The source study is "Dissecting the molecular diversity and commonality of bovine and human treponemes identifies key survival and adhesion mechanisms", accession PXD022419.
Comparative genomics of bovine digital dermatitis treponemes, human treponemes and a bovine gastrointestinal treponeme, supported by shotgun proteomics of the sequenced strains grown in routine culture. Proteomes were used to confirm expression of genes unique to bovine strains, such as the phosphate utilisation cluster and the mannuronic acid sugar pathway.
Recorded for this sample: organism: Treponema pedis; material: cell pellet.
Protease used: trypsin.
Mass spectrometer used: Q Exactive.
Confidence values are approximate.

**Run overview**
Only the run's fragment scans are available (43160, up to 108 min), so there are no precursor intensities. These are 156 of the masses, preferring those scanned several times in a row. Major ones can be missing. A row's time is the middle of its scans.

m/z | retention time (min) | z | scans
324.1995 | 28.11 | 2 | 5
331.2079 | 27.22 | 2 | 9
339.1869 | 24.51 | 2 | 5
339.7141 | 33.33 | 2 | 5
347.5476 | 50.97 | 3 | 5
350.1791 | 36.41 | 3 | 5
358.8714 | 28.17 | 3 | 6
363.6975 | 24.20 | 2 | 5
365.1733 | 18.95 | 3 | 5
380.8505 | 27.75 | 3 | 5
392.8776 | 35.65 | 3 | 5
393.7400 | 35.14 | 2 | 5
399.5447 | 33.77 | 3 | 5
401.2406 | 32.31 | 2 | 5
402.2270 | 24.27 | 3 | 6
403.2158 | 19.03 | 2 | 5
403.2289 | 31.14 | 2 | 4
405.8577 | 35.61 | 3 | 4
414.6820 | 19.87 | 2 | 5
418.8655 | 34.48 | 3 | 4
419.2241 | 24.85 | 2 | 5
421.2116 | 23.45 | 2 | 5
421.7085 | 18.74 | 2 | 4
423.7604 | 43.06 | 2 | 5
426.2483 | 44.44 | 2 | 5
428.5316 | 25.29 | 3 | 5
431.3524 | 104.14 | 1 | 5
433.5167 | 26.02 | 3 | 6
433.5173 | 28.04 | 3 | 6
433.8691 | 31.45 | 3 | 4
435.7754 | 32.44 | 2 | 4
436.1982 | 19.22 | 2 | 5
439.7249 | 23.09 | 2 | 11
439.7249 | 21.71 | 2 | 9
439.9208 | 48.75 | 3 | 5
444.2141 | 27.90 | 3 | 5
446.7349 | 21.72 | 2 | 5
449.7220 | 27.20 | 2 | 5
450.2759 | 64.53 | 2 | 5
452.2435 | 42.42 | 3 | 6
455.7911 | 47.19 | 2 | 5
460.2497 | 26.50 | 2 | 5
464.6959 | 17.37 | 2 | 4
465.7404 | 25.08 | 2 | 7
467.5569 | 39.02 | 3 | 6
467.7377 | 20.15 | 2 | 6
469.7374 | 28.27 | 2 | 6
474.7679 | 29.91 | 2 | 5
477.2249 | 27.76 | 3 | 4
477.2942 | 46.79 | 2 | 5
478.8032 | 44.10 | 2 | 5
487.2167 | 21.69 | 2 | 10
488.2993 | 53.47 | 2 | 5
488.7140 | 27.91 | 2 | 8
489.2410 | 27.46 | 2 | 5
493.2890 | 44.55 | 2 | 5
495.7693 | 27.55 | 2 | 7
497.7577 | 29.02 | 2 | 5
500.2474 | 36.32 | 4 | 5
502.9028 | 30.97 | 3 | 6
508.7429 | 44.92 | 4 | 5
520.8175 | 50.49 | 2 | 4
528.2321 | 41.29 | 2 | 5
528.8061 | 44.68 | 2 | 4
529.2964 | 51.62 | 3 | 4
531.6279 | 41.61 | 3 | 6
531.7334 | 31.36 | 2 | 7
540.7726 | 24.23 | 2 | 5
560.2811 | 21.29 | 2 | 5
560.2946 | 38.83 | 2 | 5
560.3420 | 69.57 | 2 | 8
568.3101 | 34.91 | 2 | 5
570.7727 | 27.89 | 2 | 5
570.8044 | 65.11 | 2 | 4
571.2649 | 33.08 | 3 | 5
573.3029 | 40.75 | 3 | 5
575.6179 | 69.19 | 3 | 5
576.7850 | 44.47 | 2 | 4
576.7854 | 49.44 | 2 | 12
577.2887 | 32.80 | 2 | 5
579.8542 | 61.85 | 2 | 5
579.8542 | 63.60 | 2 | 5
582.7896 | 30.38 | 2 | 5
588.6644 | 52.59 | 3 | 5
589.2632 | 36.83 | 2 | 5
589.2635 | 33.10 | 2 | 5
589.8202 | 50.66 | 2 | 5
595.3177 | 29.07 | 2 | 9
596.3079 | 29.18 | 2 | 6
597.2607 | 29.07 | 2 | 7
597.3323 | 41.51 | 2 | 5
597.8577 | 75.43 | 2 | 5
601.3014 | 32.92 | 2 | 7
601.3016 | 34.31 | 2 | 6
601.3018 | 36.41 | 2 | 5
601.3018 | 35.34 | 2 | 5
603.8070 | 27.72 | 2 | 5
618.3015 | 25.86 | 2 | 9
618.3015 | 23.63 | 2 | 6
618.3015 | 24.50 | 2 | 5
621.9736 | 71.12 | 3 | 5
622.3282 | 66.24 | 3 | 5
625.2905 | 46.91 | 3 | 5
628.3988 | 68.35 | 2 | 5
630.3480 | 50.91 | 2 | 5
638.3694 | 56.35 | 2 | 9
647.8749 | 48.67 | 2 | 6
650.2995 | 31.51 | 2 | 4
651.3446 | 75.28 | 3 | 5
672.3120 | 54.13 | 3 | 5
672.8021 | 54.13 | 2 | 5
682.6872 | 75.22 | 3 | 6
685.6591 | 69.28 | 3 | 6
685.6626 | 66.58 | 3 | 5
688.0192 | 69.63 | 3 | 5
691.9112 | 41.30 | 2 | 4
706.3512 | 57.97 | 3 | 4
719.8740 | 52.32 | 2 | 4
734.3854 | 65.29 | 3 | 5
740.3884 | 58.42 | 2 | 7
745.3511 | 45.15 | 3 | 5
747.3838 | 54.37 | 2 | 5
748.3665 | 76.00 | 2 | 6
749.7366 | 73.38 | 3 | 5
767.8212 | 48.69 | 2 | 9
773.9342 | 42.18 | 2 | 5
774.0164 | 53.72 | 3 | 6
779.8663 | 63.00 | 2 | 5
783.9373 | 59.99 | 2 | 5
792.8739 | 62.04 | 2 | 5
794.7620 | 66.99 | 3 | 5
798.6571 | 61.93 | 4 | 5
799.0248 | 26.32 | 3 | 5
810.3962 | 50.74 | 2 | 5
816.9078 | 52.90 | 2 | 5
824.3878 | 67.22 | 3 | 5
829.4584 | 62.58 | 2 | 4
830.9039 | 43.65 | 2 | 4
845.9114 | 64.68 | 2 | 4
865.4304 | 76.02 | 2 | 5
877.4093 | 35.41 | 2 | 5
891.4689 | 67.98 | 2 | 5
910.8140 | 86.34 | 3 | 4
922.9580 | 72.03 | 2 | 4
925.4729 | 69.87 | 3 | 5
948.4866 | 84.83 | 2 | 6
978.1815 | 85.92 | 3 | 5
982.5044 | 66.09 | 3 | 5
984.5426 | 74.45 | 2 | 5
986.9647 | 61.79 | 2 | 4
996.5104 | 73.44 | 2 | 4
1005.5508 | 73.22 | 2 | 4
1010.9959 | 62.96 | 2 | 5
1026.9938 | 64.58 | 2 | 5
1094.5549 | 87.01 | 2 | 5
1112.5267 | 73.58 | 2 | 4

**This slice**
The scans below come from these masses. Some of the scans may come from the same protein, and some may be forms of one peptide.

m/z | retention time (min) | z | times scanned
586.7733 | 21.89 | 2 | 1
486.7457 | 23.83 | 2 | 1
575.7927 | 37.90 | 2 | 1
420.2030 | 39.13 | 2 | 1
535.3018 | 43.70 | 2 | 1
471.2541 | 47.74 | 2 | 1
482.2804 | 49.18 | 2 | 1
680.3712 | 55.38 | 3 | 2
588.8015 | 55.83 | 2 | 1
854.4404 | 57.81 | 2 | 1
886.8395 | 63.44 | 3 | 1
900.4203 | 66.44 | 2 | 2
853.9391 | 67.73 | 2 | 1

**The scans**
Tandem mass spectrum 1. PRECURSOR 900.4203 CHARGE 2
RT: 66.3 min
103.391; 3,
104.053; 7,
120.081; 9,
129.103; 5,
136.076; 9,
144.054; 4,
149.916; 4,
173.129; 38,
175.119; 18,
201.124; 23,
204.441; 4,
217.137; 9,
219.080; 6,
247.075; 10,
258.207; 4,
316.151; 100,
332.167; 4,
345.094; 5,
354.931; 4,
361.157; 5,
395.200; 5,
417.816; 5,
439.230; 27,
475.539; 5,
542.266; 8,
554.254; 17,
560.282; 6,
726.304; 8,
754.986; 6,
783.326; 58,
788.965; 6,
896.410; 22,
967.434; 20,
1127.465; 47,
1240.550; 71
Peak labels:
b3	316.151
y11	1240.550
y7	783.326
y10	1127.465
a2	173.129
y3	439.230
b2	201.124
y8	896.410
y9	967.434
y1	175.119
y4	554.254
int. DM	247.075
immonium Y	136.076
b5-H2O	542.266
y6	726.304
immonium M	104.053
int. DM-CO	219.080
b5	560.282
First choice: SIDMILC[Carbamidomethyl]AIGGDDTYR
Estimated probability: 0.99
Runners-up: none
From: LD-carboxypeptidase (TPE_1744, S6A0J7, Treponema pedis)

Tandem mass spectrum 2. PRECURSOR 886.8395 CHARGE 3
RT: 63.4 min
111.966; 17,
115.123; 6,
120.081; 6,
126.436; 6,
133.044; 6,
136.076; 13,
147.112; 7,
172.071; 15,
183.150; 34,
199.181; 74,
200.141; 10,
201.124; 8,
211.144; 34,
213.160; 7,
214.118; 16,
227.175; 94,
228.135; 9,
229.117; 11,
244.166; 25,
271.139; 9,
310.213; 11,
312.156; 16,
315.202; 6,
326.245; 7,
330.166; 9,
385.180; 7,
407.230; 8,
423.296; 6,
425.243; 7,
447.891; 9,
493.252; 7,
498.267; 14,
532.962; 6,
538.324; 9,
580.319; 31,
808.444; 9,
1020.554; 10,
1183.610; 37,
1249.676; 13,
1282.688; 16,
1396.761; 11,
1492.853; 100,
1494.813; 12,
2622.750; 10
Peak labels:
b2	227.175
a2	199.181
y11	1183.610
int. LP-CO	183.150
int. LP	211.144
y6	580.319
y2	244.166
int. VET-H2O	312.156
int. NV	214.118
y12	1282.688
int. GN	172.071
immonium Y	136.076
int. VE	229.117
int. PIV	310.213
y10	1020.554
int. GNV	271.139
b5-H2O	538.324
int. NL	228.135
int. VET	330.166
int. VE-CO	201.124
int. GNVN	385.180
int. LV	213.160
b3	326.245
y1	147.112
y3	315.202
int. LPIV	423.296
First choice: LLVETIGNVNLPIVYNVNIGHAAPK
Estimated probability: 0.90
Runners-up: none
From: LD-carboxypeptidase (TPE_1744, S6A0J7, Treponema pedis)

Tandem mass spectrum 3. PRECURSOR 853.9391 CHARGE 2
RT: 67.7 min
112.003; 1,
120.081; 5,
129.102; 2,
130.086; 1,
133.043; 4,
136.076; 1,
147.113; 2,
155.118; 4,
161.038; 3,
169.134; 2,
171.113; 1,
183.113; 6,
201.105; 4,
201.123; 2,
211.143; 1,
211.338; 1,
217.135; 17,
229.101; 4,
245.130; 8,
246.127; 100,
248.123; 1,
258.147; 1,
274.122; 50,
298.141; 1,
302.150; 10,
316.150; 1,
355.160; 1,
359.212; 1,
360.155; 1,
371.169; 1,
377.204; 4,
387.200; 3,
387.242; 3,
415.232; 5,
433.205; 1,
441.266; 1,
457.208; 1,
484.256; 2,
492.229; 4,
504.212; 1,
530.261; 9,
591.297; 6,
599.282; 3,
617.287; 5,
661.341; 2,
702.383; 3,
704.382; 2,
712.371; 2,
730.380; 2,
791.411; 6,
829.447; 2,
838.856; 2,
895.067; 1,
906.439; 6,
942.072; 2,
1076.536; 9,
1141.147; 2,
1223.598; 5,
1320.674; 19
Peak labels:
a2	246.127
b2	274.122
y12	1320.674
int. PF-CO	217.135
int. PFG	302.150
y10	1076.536
y10-NH3++	530.261
int. PF	245.130
y8	906.439
int. SI-H2O	183.113
y5	591.297
y7	791.411
y11	1223.598
int. IPFG	415.232
immonium F	120.081
int. PFGIDS	617.287
a1	133.043
y4	492.229
y3	377.204
b3	387.200
b4	484.256
y1	147.113
y6	704.382
y1-H2O	129.102
int. SI	201.123
y2-H2O	258.147
int. FGID	433.205
y1-NH3	130.086
a3	359.212
int. IDS-H2O	298.141
int. GI	171.113
int. IDS	316.150
int. IP	211.143
First choice: C[Carbamidomethyl]IIPFGIDSIVDTEK
Estimated probability: 0.99
Runners-up: none
From: LD-carboxypeptidase (TPE_1744, S6A0J7, Treponema pedis)

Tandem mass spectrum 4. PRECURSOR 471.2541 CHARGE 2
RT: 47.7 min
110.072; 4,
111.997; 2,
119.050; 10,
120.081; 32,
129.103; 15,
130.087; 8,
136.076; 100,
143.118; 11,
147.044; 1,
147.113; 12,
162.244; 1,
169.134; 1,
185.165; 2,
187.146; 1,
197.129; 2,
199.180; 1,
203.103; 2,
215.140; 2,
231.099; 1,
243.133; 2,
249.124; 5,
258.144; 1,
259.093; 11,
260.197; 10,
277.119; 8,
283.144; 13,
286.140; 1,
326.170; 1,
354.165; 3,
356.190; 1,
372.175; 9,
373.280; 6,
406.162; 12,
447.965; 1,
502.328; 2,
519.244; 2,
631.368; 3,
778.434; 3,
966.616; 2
Peak labels:
immonium Y	136.076
immonium F	120.081
y1-H2O	129.103
a2	283.144
y1	147.113
int. FEE	406.162
int. EE	259.093
y2	260.197
int. EEL	372.175
y1-NH3	130.087
int. FE	277.119
y3	373.280
int. FE-CO	249.124
y5	631.368
y6	778.434
int. EEL-H2O	354.165
int. EL	243.133
int. FEEL	519.244
int. EL-CO	215.140
y4	502.328
int. EE-CO	231.099
First choice: YFEELLK
Estimated probability: 0.99
Runners-up: none
From: LD-carboxypeptidase (TPE_1744, S6A0J7, Treponema pedis)

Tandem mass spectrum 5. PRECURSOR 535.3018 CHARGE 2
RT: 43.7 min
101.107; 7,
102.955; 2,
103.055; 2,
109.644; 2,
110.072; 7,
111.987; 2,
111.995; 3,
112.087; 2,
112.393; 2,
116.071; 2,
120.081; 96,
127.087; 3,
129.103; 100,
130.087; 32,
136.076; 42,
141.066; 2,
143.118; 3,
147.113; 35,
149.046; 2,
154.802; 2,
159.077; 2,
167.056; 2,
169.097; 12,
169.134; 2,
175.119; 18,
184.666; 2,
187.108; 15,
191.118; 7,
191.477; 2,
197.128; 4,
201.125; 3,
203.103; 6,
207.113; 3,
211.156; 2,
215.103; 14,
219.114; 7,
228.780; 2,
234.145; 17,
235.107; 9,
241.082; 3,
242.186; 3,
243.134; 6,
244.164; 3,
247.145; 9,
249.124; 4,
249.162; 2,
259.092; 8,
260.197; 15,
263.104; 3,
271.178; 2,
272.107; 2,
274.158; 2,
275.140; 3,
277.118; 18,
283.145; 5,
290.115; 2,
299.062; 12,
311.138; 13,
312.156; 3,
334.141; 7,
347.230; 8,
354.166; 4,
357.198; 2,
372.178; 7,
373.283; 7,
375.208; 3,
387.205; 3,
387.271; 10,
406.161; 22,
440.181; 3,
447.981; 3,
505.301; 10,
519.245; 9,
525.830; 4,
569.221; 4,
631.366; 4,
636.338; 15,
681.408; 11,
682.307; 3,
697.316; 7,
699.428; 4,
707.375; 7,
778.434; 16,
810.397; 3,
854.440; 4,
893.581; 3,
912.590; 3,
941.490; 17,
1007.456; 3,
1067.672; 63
Compared with scan 4, the neutral mass is about 128.10 Da heavier. Recurring here: scan 4's y1, y2, y3, y5 and y6.
Peak labels:
y1-H2O	129.103
immonium F	120.081
immonium Y	136.076
y1	147.113
y1-NH3	130.087
int. FEE	406.161
y7	941.490
y6	778.434
y2	260.197
int. FEEL	519.245
b5	697.316
int. EEL	372.178
y3	373.283
a1	101.107
int. YFEE	569.221
y5	631.366
int. EEL-H2O	354.166
int. YFE	440.181
b6	810.397
b2-NH3	275.140
y2-H2O	242.186
b2-H2O	274.158
First choice: KYFEELLK
Estimated probability: 0.99
Runners-up: none
From: LD-carboxypeptidase (TPE_1744, S6A0J7, Treponema pedis)
Apparently also in the isolation window: VDFAMGTLSK [z=2] - b2 215.103, y2 234.145, y3 347.230, y5 505.301, y6 636.338, y7 707.375, y8 854.440

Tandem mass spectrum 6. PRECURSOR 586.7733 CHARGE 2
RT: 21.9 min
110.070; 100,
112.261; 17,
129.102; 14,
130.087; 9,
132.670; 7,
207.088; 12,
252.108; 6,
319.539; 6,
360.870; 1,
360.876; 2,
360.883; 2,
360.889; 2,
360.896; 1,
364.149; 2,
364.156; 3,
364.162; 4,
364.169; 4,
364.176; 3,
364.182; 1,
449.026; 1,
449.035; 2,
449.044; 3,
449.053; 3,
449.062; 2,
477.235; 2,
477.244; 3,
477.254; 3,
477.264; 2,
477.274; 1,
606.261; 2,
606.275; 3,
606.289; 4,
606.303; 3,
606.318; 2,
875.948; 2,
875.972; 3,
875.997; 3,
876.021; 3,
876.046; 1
Peak labels:
immonium H	110.070
y1-H2O	129.102
y1-NH3	130.087
b2	252.108
y3	364.162
y5	606.289
y4	477.244
First choice: HNDTVELC[Carbamidomethyl]GK
Estimated probability: 0.90
Runners-up: none
From: LD-carboxypeptidase (TPE_1744, S6A0J7, Treponema pedis)

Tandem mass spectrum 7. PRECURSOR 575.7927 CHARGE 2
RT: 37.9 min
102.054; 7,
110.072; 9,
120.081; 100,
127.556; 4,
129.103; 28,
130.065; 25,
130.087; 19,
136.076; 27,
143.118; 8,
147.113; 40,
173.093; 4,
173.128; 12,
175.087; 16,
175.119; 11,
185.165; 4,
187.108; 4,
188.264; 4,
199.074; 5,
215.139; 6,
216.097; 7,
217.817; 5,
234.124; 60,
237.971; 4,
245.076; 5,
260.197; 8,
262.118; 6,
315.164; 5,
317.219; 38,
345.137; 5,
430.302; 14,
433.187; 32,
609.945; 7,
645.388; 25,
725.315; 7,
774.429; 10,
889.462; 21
Peak labels:
immonium F	120.081
a2	234.124
y1	147.113
y3	317.219
y1-H2O	129.103
y6	645.388
y8	889.462
y1-NH3	130.087
y4	430.302
y7	774.429
y2	260.197
immonium E	102.054
int. SQ	216.097
b2	262.118
int. DE	245.076
First choice: NFDESQIGIK
Estimated probability: 0.99
Runners-up: none
From: LD-carboxypeptidase (TPE_1744, S6A0J7, Treponema pedis)

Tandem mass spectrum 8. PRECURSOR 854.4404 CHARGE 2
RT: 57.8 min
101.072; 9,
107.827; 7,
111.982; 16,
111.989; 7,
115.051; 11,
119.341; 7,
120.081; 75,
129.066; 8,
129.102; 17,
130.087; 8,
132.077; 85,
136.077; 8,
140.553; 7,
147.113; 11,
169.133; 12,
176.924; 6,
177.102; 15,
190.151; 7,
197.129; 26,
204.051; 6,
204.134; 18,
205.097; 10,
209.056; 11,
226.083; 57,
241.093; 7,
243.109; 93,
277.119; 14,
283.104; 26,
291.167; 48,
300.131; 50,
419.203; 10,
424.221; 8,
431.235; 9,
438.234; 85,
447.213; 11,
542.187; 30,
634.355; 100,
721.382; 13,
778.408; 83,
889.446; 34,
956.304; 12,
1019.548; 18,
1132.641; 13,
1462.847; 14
Peak labels:
y6	634.355
b2	243.109
y4	438.234
y8	778.408
immonium F	120.081
b2-NH3	226.083
b3	300.131
y3	291.167
y9-NH3	889.446
b3-NH3	283.104
int. PV	197.129
y2	204.134
y10	1019.548
y1-H2O	129.102
int. GF-CO	177.102
int. FE	277.119
y11	1132.641
y7	721.382
int. PV-CO	169.133
y1	147.113
int. GF	205.097
immonium Q	101.072
y1-NH3	130.087
First choice: NQGFELLQGSPVFSGK
Estimated probability: 0.99
Runners-up: none
From: LD-carboxypeptidase (TPE_1744, S6A0J7, Treponema pedis)

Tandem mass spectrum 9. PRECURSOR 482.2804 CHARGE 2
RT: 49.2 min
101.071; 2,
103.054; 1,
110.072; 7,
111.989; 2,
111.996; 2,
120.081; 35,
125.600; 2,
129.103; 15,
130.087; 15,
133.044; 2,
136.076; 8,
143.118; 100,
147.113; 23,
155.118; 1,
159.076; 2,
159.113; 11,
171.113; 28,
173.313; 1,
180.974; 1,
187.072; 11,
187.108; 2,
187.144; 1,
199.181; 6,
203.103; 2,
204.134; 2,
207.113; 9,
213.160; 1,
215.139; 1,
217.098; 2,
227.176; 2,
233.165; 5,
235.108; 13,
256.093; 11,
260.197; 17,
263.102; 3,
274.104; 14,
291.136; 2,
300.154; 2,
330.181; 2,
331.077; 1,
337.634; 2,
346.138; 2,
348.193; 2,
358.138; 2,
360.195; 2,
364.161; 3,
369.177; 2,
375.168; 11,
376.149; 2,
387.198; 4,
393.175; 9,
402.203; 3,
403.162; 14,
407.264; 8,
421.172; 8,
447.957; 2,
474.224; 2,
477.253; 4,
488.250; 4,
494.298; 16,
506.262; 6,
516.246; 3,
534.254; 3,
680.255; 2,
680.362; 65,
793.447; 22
Peak labels:
a2	143.118
y6	680.362
immonium F	120.081
b2	171.113
y1	147.113
y7	793.447
y2	260.197
y4	494.298
y1-NH3	130.087
y1-H2O	129.103
int. GES	274.104
int. SF	235.108
int. GES-H2O	256.093
int. GE	187.072
int. SF-CO	207.113
y3	407.264
int. GESF	421.172
int. LL-CO	199.181
int. SF-H2O	217.098
int. LL	227.176
int. SFI-H2O	330.181
int. GE-CO	159.076
int. LGE	300.154
int. SFI	348.193
First choice: GLLGESFIK
Estimated probability: 0.99
Runners-up: none
From: LD-carboxypeptidase (TPE_1744, S6A0J7, Treponema pedis)

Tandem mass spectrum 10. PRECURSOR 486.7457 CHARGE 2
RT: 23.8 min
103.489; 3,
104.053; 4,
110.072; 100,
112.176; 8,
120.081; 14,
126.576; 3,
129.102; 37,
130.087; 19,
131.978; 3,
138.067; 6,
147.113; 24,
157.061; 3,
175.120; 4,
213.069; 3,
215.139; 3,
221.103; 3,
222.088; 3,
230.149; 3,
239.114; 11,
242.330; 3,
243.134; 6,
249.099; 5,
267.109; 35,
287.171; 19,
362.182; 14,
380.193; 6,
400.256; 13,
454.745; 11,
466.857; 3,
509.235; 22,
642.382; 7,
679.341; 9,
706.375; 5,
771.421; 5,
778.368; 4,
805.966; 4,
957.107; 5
Peak labels:
immonium H	110.072
y1-H2O	129.102
b2	267.109
y1	147.113
b4	509.235
y3-CH4SO	287.171
y1-NH3	130.087
b3-H2O	362.182
y4-CH4SO	400.256
a2	239.114
parent-CH4SO++	454.745
b6	679.341
y6-CH4SO	642.382
int. EL	243.134
b3	380.193
b2-H2O	249.099
y7-CH4SO	771.421
y6	706.375
immonium M	104.053
int. EL-CO	215.139
y2-CH4SO	230.149
First choice: HELEIGM[Oxidation]K
Estimated probability: 0.99
Runners-up: none
From: LD-carboxypeptidase (TPE_1744, S6A0J7, Treponema pedis)

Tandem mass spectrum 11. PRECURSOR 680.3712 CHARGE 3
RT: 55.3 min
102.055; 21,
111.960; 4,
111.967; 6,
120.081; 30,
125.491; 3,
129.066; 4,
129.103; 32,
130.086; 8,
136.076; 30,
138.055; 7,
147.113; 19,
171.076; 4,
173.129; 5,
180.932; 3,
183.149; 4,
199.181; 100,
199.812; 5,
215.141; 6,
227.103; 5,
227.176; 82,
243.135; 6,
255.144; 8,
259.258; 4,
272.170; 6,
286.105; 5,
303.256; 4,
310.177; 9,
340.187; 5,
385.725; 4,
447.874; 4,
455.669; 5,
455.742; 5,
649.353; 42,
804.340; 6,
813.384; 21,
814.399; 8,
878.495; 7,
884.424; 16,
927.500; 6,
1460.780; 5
Peak labels:
a2	199.181
b2	227.176
y5	649.353
y1-H2O	129.103
immonium Y	136.076
immonium F	120.081
immonium E	102.055
y1	147.113
y2	310.177
y1-NH3	130.086
y7	878.495
int. LE	243.135
int. LE-CO	215.141
int. PE	227.103
int. PEL	340.187
First choice: ILLLESSEEFTKPELYK
Estimated probability: 0.90
Runners-up: none
From: LD-carboxypeptidase (TPE_1744, S6A0J7, Treponema pedis)

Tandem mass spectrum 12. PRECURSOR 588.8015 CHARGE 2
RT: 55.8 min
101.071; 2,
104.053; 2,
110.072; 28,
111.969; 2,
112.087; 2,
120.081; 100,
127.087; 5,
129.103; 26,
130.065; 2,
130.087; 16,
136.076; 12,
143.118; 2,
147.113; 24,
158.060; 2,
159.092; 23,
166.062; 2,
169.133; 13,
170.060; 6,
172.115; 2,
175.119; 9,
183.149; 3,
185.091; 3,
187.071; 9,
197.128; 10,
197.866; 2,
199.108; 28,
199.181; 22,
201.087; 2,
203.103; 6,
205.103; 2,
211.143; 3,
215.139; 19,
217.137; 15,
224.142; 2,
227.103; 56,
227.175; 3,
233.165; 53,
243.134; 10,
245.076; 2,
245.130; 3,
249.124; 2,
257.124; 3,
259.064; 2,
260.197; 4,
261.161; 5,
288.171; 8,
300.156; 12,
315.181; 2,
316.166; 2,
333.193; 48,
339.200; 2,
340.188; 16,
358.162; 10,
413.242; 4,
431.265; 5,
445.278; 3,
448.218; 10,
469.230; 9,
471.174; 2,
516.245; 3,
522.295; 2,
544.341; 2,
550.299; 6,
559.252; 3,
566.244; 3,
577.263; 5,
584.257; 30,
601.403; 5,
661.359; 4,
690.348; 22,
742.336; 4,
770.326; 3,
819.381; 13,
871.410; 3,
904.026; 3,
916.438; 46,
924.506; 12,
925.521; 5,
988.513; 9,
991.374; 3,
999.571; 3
Peak labels:
immonium F	120.081
int. PE	227.103
a2	233.165
y2	333.193
y7	916.438
int. PEIED	584.257
int. PE-CO	199.108
y1-H2O	129.103
y1	147.113
immonium W	159.092
y5	690.348
int. EI-CO	215.139
int. PEI	340.188
y1-NH3	130.087
y6	819.381
y3	448.218
int. IED	358.162
int. EI	243.134
int. PEIE	469.230
y4	577.263
b2	261.161
int. FP	245.130
y4-H2O	559.252
y2-NH3	316.166
int. ED	245.076
y2-H2O	315.181
First choice: LFPEIEDWK
Estimated probability: 0.99
Runners-up: none
From: LD-carboxypeptidase (TPE_1744, S6A0J7, Treponema pedis)

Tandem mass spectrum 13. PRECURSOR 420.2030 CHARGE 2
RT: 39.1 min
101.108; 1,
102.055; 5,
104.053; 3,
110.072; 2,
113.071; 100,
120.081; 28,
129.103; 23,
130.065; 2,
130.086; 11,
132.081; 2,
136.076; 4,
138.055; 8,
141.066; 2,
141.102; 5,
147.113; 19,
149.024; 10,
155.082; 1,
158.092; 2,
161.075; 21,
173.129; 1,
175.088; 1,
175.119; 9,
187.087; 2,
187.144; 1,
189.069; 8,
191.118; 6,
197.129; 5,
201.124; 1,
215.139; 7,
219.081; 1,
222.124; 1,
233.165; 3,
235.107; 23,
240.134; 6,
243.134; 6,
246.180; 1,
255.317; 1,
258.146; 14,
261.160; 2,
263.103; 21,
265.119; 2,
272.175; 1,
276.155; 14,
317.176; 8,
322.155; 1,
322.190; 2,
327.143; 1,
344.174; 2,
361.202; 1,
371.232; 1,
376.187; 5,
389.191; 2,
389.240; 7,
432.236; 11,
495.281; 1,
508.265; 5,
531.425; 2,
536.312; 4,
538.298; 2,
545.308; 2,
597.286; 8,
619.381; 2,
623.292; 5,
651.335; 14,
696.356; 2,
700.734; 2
Peak labels:
immonium F	120.081
y1-H2O	129.103
a2	161.075
y1	147.113
y2-H2O	258.146
y5	651.335
y2	276.155
y1-NH3	130.086
b2	189.069
y3	389.240
int. DFL	376.187
immonium E	102.055
y4	536.312
immonium M	104.053
y3-H2O	371.232
immonium K	101.108
First choice: GMDFLEK
Estimated probability: 0.99
Runners-up: none
From: LD-carboxypeptidase (TPE_1744, S6A0J7, Treponema pedis)

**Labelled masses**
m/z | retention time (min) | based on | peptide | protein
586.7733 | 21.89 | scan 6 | HNDTVELC[Carbamidomethyl]GK | LD-carboxypeptidase (S6A0J7)
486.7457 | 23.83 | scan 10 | HELEIGM[Oxidation]K | LD-carboxypeptidase (S6A0J7)
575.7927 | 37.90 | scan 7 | NFDESQIGIK | LD-carboxypeptidase (S6A0J7)
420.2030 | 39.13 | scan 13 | GMDFLEK | LD-carboxypeptidase (S6A0J7)
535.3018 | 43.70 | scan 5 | KYFEELLK | LD-carboxypeptidase (S6A0J7)
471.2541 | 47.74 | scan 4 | YFEELLK | LD-carboxypeptidase (S6A0J7)
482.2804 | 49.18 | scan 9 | GLLGESFIK | LD-carboxypeptidase (S6A0J7)
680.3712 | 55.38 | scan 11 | ILLLESSEEFTKPELYK | LD-carboxypeptidase (S6A0J7)
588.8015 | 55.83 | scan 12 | LFPEIEDWK | LD-carboxypeptidase (S6A0J7)
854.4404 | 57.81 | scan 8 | NQGFELLQGSPVFSGK | LD-carboxypeptidase (S6A0J7)
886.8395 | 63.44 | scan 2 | LLVETIGNVNLPIVYNVNIGHAAPK | LD-carboxypeptidase (S6A0J7)
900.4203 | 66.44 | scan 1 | SIDMILC[Carbamidomethyl]AIGGDDTYR | LD-carboxypeptidase (S6A0J7)
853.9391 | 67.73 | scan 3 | C[Carbamidomethyl]IIPFGIDSIVDTEK | LD-carboxypeptidase (S6A0J7)

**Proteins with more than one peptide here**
- Scans 1, 2, 3, 4, 5, 6, 7, 8, 9, 10, 11, 12 and 13: 13 peptides of LD-carboxypeptidase (TPE_1744, S6A0J7, Treponema pedis). These scans cover residues 13-29, 47-53, 70-85, 150-157, 176-185, 191-206, 224-233, 236-244, 247-263 and 298-337 of its 343 residues.